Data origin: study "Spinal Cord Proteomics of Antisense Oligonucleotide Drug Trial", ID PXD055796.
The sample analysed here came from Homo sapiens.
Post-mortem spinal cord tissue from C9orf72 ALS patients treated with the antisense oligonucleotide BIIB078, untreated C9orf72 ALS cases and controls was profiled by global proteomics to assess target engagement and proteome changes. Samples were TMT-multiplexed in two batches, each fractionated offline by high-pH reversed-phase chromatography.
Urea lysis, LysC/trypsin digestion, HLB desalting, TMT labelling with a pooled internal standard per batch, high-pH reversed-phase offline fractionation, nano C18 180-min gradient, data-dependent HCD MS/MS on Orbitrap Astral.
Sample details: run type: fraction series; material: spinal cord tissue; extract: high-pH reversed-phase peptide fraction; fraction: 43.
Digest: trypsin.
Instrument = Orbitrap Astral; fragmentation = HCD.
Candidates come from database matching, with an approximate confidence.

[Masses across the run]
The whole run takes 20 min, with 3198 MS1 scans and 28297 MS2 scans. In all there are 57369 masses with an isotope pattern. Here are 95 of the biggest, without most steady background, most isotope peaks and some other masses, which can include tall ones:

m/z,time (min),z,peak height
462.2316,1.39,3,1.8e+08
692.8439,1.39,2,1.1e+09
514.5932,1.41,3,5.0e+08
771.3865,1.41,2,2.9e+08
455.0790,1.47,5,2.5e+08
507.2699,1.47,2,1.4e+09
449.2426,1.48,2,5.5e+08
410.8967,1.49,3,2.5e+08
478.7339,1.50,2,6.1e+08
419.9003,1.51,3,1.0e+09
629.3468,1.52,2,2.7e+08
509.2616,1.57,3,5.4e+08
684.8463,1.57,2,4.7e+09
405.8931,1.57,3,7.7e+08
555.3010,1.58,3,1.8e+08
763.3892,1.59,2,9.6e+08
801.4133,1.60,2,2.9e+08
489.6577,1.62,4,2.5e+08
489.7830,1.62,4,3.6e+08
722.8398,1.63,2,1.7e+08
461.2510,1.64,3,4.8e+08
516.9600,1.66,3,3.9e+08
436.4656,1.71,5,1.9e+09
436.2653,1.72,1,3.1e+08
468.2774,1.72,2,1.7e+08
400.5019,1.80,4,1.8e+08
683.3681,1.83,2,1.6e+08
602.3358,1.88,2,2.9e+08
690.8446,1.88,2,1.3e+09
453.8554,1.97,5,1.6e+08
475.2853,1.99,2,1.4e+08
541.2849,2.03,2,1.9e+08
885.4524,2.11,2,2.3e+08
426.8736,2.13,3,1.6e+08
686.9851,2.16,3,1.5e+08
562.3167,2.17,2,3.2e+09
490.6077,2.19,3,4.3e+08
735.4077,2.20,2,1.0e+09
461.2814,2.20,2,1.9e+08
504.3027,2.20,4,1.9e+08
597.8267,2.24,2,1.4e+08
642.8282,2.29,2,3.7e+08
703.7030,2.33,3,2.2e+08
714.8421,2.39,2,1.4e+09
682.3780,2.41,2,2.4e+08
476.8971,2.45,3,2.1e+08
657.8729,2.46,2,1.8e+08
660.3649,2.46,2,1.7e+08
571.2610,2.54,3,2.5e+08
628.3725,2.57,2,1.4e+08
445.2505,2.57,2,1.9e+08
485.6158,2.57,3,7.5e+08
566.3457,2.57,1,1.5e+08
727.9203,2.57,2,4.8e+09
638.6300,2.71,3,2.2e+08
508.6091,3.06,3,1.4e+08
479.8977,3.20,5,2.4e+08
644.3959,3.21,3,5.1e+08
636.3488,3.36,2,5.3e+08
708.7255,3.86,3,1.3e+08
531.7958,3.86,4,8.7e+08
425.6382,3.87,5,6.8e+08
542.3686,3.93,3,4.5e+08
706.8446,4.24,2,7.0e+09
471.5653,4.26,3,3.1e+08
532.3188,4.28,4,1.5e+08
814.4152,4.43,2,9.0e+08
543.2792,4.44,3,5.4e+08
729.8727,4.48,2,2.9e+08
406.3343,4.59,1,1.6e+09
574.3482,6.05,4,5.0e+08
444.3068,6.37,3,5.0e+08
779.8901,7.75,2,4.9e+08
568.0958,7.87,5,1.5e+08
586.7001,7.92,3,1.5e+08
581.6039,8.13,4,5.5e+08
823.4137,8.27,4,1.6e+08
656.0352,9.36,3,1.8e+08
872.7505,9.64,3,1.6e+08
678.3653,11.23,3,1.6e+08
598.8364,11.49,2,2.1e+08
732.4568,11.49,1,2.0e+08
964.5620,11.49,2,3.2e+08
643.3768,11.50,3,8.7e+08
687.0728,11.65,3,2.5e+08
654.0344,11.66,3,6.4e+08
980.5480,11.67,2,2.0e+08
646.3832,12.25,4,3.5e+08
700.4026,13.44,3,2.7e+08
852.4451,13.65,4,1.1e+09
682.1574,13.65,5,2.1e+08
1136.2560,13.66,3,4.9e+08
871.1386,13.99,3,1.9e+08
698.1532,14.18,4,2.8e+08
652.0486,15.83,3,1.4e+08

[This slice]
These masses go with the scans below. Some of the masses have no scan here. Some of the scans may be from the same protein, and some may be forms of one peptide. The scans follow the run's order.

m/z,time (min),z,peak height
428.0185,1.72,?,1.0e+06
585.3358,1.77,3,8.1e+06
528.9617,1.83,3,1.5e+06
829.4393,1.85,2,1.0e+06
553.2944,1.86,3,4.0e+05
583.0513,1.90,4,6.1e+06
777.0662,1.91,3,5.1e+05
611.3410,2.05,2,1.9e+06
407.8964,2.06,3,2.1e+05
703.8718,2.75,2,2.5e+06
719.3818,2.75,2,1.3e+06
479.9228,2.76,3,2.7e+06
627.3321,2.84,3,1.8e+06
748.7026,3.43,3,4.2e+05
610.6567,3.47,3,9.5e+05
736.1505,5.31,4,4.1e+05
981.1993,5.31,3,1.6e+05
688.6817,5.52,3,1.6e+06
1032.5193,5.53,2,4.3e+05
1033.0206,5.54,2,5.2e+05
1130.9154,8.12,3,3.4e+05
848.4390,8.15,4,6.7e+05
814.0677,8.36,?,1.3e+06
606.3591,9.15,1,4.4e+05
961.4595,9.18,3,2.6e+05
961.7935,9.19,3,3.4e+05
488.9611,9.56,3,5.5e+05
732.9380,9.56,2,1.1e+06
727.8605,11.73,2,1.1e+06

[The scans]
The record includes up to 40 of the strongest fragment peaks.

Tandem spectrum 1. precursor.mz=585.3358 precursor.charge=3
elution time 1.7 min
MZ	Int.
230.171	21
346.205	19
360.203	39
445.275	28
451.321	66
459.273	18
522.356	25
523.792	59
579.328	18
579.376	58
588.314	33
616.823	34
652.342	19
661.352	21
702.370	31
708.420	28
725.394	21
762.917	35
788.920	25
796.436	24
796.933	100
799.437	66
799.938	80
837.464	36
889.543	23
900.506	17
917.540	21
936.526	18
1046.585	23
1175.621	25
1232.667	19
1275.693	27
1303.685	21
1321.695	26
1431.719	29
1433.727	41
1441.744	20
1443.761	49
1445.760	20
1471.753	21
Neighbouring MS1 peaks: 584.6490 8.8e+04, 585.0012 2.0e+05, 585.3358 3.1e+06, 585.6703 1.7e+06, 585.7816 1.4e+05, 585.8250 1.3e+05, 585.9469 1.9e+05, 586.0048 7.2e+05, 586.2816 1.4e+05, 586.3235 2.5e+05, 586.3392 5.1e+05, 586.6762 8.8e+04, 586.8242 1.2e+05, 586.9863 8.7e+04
Peaks accounted for:
y1 +K(+304.21): 451.32
y2 +A: 522.36
y3 +G: 579.38
y4 +E: 708.42
y5 +E: 837.46
y6 +V: 936.53
b3++ +(+304.21)-REE: 360.20
b5 +VV: 917.54
b5++: 459.27
b6 +E: 1046.59
b6++: 523.79
b7 +E: 1175.62
b7++: 588.31
b8++ +G: 616.82
b9 +A: 1303.69
b9++: 652.34
y4-NH3++: 346.21
y9-H2O: 1275.69
b3-NH3: 702.37
b5-NH3: 900.51
a5: 889.54
precursor-H2O+++: 579.33
Likeliest peptide: (+304.21)-REEVVEEGAK(+304.21) (confidence 0.99)
Source protein: Microtubule-associated protein 1A (MAP1A, P78559)

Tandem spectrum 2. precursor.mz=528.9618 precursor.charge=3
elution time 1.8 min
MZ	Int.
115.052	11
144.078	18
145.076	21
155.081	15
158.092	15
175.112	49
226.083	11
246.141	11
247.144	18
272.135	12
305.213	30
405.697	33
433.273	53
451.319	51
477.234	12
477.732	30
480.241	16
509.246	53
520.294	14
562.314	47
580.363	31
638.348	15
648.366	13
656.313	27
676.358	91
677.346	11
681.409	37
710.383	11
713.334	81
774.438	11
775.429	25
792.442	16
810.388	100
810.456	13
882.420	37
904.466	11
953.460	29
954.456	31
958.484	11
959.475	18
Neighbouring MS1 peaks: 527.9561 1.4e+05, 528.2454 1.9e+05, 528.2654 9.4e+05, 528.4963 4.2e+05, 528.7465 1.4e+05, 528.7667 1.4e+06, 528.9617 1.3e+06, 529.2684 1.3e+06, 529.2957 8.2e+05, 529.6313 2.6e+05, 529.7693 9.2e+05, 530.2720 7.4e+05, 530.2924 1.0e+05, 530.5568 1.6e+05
Peaks accounted for:
y1 +K(+304.21): 451.32
y2 +E: 580.36
y3 +T: 681.41
y4 +E: 810.46
b1 +(+304.21)-Q: 433.27
b2 +E: 562.31
b3 +N: 676.36
b4 +V: 775.43
b5 +E: 904.47
y4-H2O: 792.44
a3: 648.37
tag ion: 305.21
Likeliest peptide: (+304.21)-QENVETEK(+304.21) (confidence 0.99)
Source protein: Kinesin heavy chain isoform 5C (KIF5C, O60282)

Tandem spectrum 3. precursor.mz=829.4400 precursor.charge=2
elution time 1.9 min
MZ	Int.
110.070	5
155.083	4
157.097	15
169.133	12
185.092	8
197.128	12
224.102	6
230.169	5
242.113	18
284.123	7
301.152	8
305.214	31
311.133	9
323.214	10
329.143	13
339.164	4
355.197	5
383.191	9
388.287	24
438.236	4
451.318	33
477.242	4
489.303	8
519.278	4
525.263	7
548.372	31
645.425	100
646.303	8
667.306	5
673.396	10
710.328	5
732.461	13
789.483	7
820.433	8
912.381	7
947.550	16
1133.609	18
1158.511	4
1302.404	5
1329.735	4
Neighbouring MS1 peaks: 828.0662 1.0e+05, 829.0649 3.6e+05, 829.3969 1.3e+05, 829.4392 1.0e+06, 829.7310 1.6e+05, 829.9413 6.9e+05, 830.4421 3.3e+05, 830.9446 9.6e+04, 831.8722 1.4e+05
Peaks accounted for:
y1 +K(+304.21): 451.32
y2 +P: 548.37
y3 +P: 645.43
y4 +S: 732.46
y5 +G: 789.48
y7 +GT: 947.55
y9 +GE: 1133.61
y11 +PV: 1329.74
b2 +SP: 185.09
b3 +G: 242.11
b4 +S: 329.14
b6 +PV: 525.26
b3-H2O: 224.10
b4-H2O: 311.13
a2: 157.10
a4: 301.15
precursor-H2O++: 820.43
int(PG): 155.08
int(PV-CO): 169.13
int(PV): 197.13
int(PGSP): 339.16
int(PVGE): 383.19
int(PGSPV): 438.24
tag ion: 305.21
Likeliest peptide: SPGSPVGEGTGSPPK(+304.21) (confidence 0.99)
Source protein: Alpha-adducin (ADD1, P35611)

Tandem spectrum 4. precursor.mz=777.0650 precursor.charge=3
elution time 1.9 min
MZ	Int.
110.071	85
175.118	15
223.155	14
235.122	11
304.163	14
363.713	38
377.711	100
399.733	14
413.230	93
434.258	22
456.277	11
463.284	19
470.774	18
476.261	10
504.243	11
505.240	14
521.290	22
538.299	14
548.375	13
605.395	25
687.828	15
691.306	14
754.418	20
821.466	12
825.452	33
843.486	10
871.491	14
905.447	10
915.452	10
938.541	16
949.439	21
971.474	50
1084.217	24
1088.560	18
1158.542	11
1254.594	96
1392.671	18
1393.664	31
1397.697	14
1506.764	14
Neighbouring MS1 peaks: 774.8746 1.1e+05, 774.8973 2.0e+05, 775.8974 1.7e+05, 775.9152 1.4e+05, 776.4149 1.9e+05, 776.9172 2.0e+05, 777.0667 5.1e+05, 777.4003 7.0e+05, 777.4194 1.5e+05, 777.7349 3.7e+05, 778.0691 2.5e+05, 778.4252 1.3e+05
Peaks accounted for:
y1 +R: 175.12
y2 +E: 304.16
y4 +AE: 504.24
y9: 971.47
y12 +PGE: 1254.59
b2 +(+304.21)-SA: 463.28
b5 +PGH: 754.42
b5++: 377.71
b6 +A: 825.45
b6++: 413.23
b7 +L: 938.54
b8++ +H: 538.30
y13-NH3++: 687.83
int(PGHAL): 476.26
immonium H: 110.07
Likeliest peptide: (+304.21)-SAPGHALHPGEPALGEAEER (confidence 0.90)
Source protein: Microtubule-associated protein 1A (MAP1A, P78559)

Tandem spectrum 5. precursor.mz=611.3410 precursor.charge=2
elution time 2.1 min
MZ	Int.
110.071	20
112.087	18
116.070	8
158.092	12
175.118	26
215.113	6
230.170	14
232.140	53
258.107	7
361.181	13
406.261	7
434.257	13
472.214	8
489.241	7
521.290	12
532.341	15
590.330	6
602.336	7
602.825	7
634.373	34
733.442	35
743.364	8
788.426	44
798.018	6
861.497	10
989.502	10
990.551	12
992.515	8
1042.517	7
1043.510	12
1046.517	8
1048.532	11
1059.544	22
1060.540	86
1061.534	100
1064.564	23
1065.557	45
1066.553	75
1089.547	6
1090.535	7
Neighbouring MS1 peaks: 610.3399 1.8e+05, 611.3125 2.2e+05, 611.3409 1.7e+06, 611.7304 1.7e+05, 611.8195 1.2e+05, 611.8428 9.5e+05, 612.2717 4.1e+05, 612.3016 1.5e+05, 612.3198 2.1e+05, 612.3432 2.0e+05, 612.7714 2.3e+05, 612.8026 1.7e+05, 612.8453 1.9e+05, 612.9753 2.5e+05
Peaks accounted for:
y1 +R: 175.12
y2 +G: 232.14
y3 +E: 361.18
y4 +Q: 489.24
y7 +SLV: 788.43
b1 +(+304.21)-E: 434.26
b2 +S: 521.29
b3 +L: 634.37
b4 +V: 733.44
b5 +Q: 861.50
b6 +E: 990.55
y1-NH3: 158.09
y2-NH3: 215.11
y4-NH3: 472.21
a1: 406.26
precursor-H2O++: 602.34
precursor-NH3++: 602.83
immonium R-NH3: 112.09
Likeliest peptide: (+304.21)-ESLVQEGR (confidence 0.99)
Source protein: Microtubule-associated protein 1A (MAP1A, P78559)

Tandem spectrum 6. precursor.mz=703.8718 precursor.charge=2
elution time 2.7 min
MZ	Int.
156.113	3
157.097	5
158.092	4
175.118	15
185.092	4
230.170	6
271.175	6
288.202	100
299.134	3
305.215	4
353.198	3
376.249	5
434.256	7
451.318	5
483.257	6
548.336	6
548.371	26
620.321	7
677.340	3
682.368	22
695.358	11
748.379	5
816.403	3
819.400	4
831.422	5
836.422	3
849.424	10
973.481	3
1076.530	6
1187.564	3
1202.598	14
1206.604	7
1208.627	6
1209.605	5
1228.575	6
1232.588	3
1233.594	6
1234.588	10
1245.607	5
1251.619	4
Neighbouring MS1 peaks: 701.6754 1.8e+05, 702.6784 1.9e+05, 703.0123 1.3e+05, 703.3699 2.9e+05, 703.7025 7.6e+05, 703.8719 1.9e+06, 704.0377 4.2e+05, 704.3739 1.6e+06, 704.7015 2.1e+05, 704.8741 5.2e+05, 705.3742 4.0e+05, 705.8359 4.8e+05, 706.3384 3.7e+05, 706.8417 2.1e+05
Peaks accounted for:
y1 +R: 175.12
y2 +L: 288.20
y7: 816.40
y8 +R(+0.98): 973.48
b1 +(+304.21)-E: 434.26
b4 +R(+0.98)NM: 836.42
y1-NH3: 158.09
y2-NH3: 271.18
y4-NH3: 483.26
b4-NH3: 819.40
precursor-NH3++: 695.36
tag ion: 305.22
Likeliest peptide: (+304.21)-ER(+0.98)NMAPDLR (confidence 0.85); something unlisted (confidence 0.15)
Source protein: Alpha-adducin (ADD1, P35611)

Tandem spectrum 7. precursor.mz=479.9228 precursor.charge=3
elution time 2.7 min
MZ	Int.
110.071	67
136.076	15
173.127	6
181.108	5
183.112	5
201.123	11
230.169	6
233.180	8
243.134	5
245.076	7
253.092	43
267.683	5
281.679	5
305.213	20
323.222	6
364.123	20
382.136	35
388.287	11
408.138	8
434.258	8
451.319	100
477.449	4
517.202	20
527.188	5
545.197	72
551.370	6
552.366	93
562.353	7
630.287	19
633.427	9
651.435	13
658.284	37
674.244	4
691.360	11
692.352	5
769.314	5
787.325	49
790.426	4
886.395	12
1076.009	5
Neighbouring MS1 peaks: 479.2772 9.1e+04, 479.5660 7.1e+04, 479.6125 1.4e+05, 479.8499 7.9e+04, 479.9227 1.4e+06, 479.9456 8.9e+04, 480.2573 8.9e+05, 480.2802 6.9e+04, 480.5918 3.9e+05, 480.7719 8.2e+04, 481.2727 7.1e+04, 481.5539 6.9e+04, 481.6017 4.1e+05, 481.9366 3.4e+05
Peaks accounted for:
y1 +K(+304.21): 451.32
y2 +T: 552.37
y3 +V: 651.44
b2 +HD: 253.09
b3 +E: 382.14
b4 +Y: 545.20
b5 +L: 658.28
b6 +E: 787.33
b7 +V: 886.40
y2-H2O++: 267.68
y3-H2O: 633.43
b3-H2O: 364.12
b4-H2O: 527.19
b6-H2O: 769.31
a4: 517.20
a5: 630.29
int(VT-CO): 173.13
int(VT-H2O): 183.11
int(VT): 201.12
int(LE): 243.13
int(DE): 245.08
int(DEY): 408.14
immonium H: 110.07
immonium Y: 136.08
tag ion: 305.21
Likeliest peptide: HDEYLEVTK(+304.21) (confidence 0.99)
Source protein: Microtubule-associated protein 1A (MAP1A, P78559)

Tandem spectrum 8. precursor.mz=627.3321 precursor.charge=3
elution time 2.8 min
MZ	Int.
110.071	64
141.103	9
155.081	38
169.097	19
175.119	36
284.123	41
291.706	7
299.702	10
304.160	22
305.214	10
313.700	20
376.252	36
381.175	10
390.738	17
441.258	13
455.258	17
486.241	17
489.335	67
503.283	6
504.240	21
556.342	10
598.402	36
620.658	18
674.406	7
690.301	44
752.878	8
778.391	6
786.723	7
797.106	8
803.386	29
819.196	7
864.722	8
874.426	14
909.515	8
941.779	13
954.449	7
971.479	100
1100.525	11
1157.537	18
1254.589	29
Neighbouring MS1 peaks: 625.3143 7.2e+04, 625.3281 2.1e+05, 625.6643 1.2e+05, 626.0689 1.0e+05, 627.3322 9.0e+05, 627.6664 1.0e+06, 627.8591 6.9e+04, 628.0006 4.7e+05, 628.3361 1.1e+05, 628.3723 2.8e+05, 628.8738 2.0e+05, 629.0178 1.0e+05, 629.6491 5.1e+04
Against scan 4, the neutral mass is about 449.20 Da lighter. The peaks in common include scan 4's y1, y2, y4, y9 and y12. Moved by the same mass, divided by the ion's charge: scan 4's b6 to 376.25 (b1 here), b7 to 489.34 (b2 here), b8++ to 313.70 (b3++ here).
Peaks accounted for:
y1 +R: 175.12
y2 +E: 304.16
y4 +AE: 504.24
y6 +GE: 690.30
y7 +L: 803.39
y8 +A: 874.43
y9 +P: 971.48
y9++: 486.24
y10 +E: 1100.53
y11 +G: 1157.54
y12 +P: 1254.59
y14++ +LH: 752.88
b1 +(+304.21)-A: 376.25
b2 +L: 489.34
b3++ +H: 313.70
b5++ +PG: 390.74
b6 +E: 909.52
b6++: 455.26
y9-NH3: 954.45
a3: 598.40
int(PA-CO): 141.10
int(PG): 155.08
int(PA): 169.10
int(PGE): 284.12
int(PGEP): 381.18
immonium H: 110.07
tag ion: 305.21
Likeliest peptide: (+304.21)-ALHPGEPALGEAEER (confidence 0.99)
Source protein: Microtubule-associated protein 1A (MAP1A, P78559)

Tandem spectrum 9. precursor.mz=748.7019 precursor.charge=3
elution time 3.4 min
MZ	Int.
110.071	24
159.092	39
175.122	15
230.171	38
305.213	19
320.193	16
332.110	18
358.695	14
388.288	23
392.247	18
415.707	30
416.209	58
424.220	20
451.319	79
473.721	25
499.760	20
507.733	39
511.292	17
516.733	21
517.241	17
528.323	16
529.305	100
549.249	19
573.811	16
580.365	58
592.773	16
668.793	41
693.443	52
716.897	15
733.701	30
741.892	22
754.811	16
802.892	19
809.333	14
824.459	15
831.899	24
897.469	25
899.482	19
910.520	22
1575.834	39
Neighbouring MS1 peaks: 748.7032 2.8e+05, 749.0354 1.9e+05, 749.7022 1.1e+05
Peaks accounted for:
y1 +K(+304.21): 451.32
y2 +E: 580.37
y3 +L: 693.44
b1 +(+304.21)-S: 392.25
b2 +H: 529.31
b4++ +WD: 415.71
b6++ +DS: 516.73
b2-H2O: 511.29
b6-H2O++: 507.73
int(DSE): 332.11
immonium H: 110.07
immonium W: 159.09
tag ion: 305.21
Likeliest peptide: (+304.21)-SHWDDSTSDSELEK(+304.21) (confidence 0.99)
Source protein: Microtubule-associated protein 1A (MAP1A, P78559)

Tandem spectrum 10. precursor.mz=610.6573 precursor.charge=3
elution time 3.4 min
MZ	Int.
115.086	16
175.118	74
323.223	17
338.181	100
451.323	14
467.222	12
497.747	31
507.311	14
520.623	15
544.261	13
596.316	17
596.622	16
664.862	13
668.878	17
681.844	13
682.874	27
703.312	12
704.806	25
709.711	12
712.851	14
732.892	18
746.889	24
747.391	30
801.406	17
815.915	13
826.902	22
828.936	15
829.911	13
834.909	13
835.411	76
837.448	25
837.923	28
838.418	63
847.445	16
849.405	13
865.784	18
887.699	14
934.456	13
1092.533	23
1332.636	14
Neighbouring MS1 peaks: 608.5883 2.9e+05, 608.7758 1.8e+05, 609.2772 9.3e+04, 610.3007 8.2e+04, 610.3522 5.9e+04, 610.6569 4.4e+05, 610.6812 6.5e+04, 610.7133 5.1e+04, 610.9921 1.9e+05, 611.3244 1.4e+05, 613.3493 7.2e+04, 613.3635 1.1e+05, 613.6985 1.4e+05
Peaks accounted for:
y1 +R: 175.12
y2 +Y: 338.18
y3 +E: 467.22
y7++: 497.75
y11++: 712.85
b2 +(+304.21)-TT: 507.31
b10++: 746.89
b10++ 13C: 747.39
Likeliest peptide: (+304.21)-TTLTDRELEEYR (confidence 0.99)
Source protein: Alpha-adducin (ADD1, P35611)

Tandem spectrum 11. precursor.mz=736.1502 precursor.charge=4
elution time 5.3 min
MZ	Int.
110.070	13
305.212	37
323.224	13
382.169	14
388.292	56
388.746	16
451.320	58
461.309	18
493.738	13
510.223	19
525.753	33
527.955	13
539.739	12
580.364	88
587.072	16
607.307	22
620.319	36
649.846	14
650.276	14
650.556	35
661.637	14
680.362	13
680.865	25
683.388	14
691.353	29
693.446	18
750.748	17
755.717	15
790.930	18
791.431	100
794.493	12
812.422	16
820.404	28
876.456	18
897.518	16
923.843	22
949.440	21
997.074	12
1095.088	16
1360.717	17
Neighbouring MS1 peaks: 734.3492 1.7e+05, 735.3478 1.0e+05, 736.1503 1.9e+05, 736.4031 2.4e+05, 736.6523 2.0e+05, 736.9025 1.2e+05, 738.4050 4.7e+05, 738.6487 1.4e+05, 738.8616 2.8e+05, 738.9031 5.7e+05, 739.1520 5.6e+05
Peaks accounted for:
y1 +K(+304.21): 451.32
y2 +E: 580.36
y3 +L: 693.45
y4 +T: 794.49
y10: 1360.72
y10++: 680.87
y13++ +TVK(+304.21): 997.07
b3 +(+304.21)-EDA: 620.32
b4 +A: 691.35
b5 +E: 820.40
b6 +E: 949.44
b9++ +TVK(+304.21): 791.43
y4-H2O++: 388.75
tag ion: 305.21
Likeliest peptide: (+304.21)-EDAAEETVK(+304.21)PGPEEGTLEK(+304.21) (confidence 0.99)
Source protein: Microtubule-associated protein 1A (MAP1A, P78559)

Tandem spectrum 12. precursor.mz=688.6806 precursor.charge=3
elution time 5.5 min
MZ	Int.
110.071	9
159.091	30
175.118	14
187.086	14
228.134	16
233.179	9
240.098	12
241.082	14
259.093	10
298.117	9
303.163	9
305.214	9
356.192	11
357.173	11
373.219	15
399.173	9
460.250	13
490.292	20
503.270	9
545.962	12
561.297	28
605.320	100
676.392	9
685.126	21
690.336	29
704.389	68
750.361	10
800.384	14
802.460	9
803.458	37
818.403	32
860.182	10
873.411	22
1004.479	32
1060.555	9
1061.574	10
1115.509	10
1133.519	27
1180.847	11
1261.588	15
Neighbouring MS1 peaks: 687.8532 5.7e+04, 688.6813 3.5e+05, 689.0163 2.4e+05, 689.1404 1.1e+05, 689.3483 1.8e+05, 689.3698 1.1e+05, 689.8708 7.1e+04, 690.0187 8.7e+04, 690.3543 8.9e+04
Peaks accounted for:
y1 +R: 175.12
y3 +PT: 373.22
y4 +S: 460.25
y5 +T: 561.30
y6 +E: 690.34
y7 +Q: 818.40
y8 +W: 1004.48
y9 +E: 1133.52
y10 +Q: 1261.59
b2 +(+304.21)-GQ: 490.29
b3 +D: 605.32
b4 +V: 704.39
b5 +V: 803.46
b7 +QE: 1060.56
y3-NH3: 356.19
y7-H2O: 800.38
y9-H2O: 1115.51
a4: 676.39
int(VQ): 228.13
int(VQE): 357.17
immonium W: 159.09
tag ion: 305.21
Likeliest peptide: (+304.21)-GQDVVQEWQETSPTR (confidence 0.99)
Source protein: Microtubule-associated protein 1A (MAP1A, P78559)

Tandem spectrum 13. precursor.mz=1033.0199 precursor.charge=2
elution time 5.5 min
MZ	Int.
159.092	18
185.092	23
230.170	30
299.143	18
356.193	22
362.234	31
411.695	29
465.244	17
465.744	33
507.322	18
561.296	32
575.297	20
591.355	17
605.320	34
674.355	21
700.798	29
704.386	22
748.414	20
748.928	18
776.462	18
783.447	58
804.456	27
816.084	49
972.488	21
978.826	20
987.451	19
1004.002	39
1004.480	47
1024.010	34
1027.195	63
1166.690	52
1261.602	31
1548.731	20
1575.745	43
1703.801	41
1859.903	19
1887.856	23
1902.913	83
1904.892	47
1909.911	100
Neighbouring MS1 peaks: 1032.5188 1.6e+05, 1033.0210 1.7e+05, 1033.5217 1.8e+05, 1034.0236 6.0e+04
Peaks accounted for:
y5: 561.30
y8 +WQE: 1004.48
b1 +(+304.21)-G: 362.23
b3 +QD: 605.32
b4 +V: 704.39
y3-NH3: 356.19
y8-NH3: 987.45
precursor-NH3++: 1024.01
immonium W: 159.09
Likeliest peptide: (+304.21)-GQDVVQEWQETSPTR with an M+1 precursor (confidence 0.85); something unlisted (confidence 0.15)
Source protein: Microtubule-associated protein 1A (MAP1A, P78559)

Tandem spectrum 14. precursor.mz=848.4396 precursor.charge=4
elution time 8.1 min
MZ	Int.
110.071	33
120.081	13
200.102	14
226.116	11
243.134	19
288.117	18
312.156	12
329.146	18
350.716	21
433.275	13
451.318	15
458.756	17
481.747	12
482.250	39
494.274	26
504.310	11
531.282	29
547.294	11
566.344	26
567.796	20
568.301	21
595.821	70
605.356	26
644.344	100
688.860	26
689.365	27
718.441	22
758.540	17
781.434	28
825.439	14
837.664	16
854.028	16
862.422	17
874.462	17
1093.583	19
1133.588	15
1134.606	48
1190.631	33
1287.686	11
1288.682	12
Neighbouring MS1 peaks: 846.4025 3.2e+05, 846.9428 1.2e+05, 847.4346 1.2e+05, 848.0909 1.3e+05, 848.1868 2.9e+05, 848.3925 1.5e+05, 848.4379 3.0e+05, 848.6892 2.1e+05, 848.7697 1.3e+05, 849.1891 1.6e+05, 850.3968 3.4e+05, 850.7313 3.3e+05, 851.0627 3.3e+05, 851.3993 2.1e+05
Peaks accounted for:
y1 +K(+304.21): 451.32
y2 +D: 566.34
y4 +SQ: 781.43
y7 +PSQ: 1093.58
y7++: 547.29
y8 +P: 1190.63
y8++: 595.82
y9 +P: 1287.69
y9++: 644.34
b1 +(+304.21)-Q: 433.28
b2 +A: 504.31
b3 +T: 605.36
b4 +L: 718.44
b8: 1134.61
int(AQ): 200.10
int(LE): 243.13
int(ESA): 288.12
int(AQE): 329.15
y9 13C: 1288.68
Likeliest peptide: (+304.21)-QATLESAELEAAQEAGAQPPPSQSQDK(+304.21) with an M+1 precursor (confidence 0.90)
Source protein: Threonine--tRNA ligase 2, cytoplasmic (TARS3, A2RTX5)

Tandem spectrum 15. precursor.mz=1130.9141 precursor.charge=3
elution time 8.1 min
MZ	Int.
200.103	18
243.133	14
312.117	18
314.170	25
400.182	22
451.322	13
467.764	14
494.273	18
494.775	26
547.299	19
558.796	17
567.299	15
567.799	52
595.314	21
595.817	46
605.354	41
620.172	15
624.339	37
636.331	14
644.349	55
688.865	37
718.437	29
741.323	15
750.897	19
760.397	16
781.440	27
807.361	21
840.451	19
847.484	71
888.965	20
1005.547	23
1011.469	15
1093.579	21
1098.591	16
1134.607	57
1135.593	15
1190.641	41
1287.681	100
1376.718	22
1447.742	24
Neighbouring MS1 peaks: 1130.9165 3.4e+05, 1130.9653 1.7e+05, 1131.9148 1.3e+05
Peaks accounted for:
y1 +K(+304.21): 451.32
y4 +SQD: 781.44
y7 +PSQ: 1093.58
y7++: 547.30
y8 +P: 1190.64
y8++: 595.82
y9 +P: 1287.68
y9++: 644.35
b3 +(+304.21)-QAT: 605.35
b4 +L: 718.44
b5 +E: 847.48
b7 +SA: 1005.55
b8 +E: 1134.61
b10 +LE: 1376.72
b11 +A: 1447.74
int(AQ): 200.10
int(LE): 243.13
int(AEL): 314.17
int(EAAQ): 400.18
Likeliest peptide: (+304.21)-QATLESAELEAAQEAGAQPPPSQSQDK(+304.21) with an M+1 precursor (confidence 0.90)
Source protein: Threonine--tRNA ligase 2, cytoplasmic (TARS3, A2RTX5)

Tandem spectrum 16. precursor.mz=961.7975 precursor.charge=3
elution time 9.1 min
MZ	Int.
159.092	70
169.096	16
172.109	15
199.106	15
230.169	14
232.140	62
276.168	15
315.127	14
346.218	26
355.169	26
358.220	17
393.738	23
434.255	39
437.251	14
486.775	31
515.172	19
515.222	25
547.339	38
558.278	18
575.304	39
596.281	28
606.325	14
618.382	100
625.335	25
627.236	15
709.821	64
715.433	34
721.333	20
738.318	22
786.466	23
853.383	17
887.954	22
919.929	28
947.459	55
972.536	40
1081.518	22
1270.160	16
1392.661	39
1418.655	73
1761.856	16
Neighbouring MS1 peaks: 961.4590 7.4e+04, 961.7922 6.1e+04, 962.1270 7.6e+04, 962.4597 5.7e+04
Peaks accounted for:
y2 +GR: 232.14
b1 +(+304.21)-E: 434.26
b2 +L: 547.34
b3 +A: 618.38
b4 +P: 715.43
b5 +A: 786.47
b6 +W: 972.54
int(QDN(+0.98)R): 515.22
immonium W: 159.09
Likeliest peptide: (+304.21)-ELAPAWEDTSPEQDN(+0.98)RYWRGR with an M+2 precursor (confidence 0.60); (+304.21)-ELAPAWEDTSPEQ(+0.98)DNRYWRGR with an M+2 precursor (confidence 0.15); something unlisted (confidence 0.25)
Source protein: Microtubule-associated protein 1A (MAP1A, P78559), if the peptide is right

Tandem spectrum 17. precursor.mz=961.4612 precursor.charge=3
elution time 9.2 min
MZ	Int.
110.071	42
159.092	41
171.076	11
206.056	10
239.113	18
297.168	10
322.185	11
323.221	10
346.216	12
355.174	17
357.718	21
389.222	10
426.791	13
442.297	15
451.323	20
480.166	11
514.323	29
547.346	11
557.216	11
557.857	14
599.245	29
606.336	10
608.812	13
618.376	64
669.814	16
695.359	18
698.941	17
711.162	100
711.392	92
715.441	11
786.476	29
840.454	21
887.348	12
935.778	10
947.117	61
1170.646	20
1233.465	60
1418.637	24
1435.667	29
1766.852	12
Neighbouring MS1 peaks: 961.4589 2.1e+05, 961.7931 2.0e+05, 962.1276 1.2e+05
Peaks accounted for:
b2 +(+304.21)-EL: 547.35
b3 +A: 618.38
b4 +P: 715.44
b5 +A: 786.48
immonium W: 159.09
Likeliest peptide: (+304.21)-ELAPAWEDTSPEQDN(+0.98)RYWRGR with an M+1 precursor (confidence 0.40); (+304.21)-ELAPAWEDTSPEQ(+0.98)DNRYWRGR with an M+1 precursor (confidence 0.15); something unlisted (confidence 0.45)
Source protein: Microtubule-associated protein 1A (MAP1A, P78559), if the peptide is right

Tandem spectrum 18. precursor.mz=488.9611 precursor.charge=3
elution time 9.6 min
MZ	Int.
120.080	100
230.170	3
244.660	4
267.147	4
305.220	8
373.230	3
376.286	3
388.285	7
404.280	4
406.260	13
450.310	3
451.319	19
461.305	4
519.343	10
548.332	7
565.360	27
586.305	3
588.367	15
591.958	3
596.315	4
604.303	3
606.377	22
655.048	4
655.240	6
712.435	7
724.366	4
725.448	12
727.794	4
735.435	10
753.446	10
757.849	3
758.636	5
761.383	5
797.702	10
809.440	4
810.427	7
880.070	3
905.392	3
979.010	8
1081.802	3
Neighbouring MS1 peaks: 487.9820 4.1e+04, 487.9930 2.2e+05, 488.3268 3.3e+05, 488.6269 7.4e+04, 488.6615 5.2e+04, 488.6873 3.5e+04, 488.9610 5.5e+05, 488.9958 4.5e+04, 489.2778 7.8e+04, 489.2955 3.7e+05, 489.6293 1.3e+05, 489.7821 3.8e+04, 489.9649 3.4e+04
Peaks accounted for:
y1 +K(+304.21): 451.32
y2 +N: 565.36
y3 +F: 712.44
b1 +(+304.21)-T: 406.26
b2 +L: 519.34
b3 +S: 606.38
b4 +F: 753.45
y2-NH3: 548.33
b3-H2O: 588.37
b4-H2O: 735.44
a4: 725.45
immonium F: 120.08
Likeliest peptide: (+304.21)-TLSFFNK(+304.21) (confidence 0.99)
Source protein: Collagen alpha-1(XII) chain (COL12A1, Q99715)

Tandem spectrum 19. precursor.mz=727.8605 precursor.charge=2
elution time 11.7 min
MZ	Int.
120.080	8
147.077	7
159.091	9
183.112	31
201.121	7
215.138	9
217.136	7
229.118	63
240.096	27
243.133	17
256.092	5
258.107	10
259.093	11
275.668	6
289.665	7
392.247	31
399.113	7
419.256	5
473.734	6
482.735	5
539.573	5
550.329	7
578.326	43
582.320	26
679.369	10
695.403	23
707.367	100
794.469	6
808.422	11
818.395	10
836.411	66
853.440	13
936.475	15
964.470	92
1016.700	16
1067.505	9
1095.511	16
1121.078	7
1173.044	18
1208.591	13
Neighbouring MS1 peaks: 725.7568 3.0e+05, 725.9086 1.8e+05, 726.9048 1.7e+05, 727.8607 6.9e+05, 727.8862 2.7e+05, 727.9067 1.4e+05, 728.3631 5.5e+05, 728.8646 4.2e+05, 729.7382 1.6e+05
Peaks accounted for:
b1 +(+304.21)-S: 392.25
b2 +W: 578.33
b3 +E: 707.37
b4 +E: 836.41
b5 +Q: 964.47
b6 +M: 1095.51
b7 +I: 1208.59
y2-H2O: 229.12
b4-H2O: 818.40
a2: 550.33
a3: 679.37
a4: 808.42
a5: 936.48
int(IE-CO): 215.14
int(EQ-H2O): 240.10
int(IE): 243.13
int(EQ): 258.11
int(EE): 259.09
immonium W: 159.09
Likeliest peptide: (+304.21)-SWEEQMIEV (confidence 0.99)
Source protein: Transcription factor A, mitochondrial (TFAM, Q00059)

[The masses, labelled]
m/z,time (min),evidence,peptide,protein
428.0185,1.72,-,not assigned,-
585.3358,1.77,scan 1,(+304.21)-REEVVEEGAK(+304.21),MAP1A
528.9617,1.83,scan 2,(+304.21)-QENVETEK(+304.21),KIF5C
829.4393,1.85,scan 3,SPGSPVGEGTGSPPK(+304.21),ADD1
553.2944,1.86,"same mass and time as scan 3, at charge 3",SPGSPVGEGTGSPPK(+304.21),ADD1
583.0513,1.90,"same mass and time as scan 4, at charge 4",(+304.21)-SAPGHALHPGEPALGEAEER,MAP1A
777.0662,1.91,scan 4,(+304.21)-SAPGHALHPGEPALGEAEER,MAP1A
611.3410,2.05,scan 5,(+304.21)-ESLVQEGR,MAP1A
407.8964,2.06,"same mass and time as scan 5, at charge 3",(+304.21)-ESLVQEGR,MAP1A
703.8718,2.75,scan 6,(+304.21)-ER(+0.98)NMAPDLR,ADD1
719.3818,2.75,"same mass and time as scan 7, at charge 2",HDEYLEVTK(+304.21),MAP1A
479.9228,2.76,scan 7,HDEYLEVTK(+304.21),MAP1A
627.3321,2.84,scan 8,(+304.21)-ALHPGEPALGEAEER,MAP1A
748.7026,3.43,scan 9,(+304.21)-SHWDDSTSDSELEK(+304.21),MAP1A
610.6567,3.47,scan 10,(+304.21)-TTLTDRELEEYR,ADD1
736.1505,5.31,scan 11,(+304.21)-EDAAEETVK(+304.21)PGPEEGTLEK(+304.21),MAP1A
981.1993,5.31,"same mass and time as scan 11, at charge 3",(+304.21)-EDAAEETVK(+304.21)PGPEEGTLEK(+304.21),MAP1A
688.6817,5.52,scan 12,(+304.21)-GQDVVQEWQETSPTR,MAP1A
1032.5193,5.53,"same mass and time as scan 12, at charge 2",(+304.21)-GQDVVQEWQETSPTR,MAP1A
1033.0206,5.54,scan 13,(+304.21)-GQDVVQEWQETSPTR with an M+1 precursor,MAP1A
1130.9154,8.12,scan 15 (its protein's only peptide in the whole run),(+304.21)-QATLESAELEAAQEAGAQPPPSQSQDK(+304.21) with an M+1 precursor,TARS3 (rests on one peptide)
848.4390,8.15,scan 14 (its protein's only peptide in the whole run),(+304.21)-QATLESAELEAAQEAGAQPPPSQSQDK(+304.21) with an M+1 precursor,TARS3 (rests on one peptide)
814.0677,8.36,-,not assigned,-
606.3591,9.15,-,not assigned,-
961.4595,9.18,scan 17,(+304.21)-ELAPAWEDTSPEQDN(+0.98)RYWRGR with an M+1 precursor (only a guess),"MAP1A, if the peptide is right"
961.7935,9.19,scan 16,(+304.21)-ELAPAWEDTSPEQDN(+0.98)RYWRGR with an M+2 precursor (uncertain),"MAP1A, if the peptide is right"
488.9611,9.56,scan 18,(+304.21)-TLSFFNK(+304.21),COL12A1
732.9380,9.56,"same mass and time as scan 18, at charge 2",(+304.21)-TLSFFNK(+304.21),COL12A1
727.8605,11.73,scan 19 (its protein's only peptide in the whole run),(+304.21)-SWEEQMIEV,TFAM (rests on one peptide)

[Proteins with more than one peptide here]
- Scans 1, 4, 5, 7, 8, 9, 11, 12 and 13: 8 peptides of Microtubule-associated protein 1A (MAP1A, P78559). These scans cover residues 337-346, 964-983, 1042-1060, 1625-1632, 1643-1657, 2099-2112 and 2214-2222 of its 2803 residues. Scans 16 and 17 may belong here too.
- Scans 3, 6 and 10: 3 peptides of Alpha-adducin (ADD1, P35611). These scans cover residues 38-46, 355-369 and 565-576 of its 737 residues.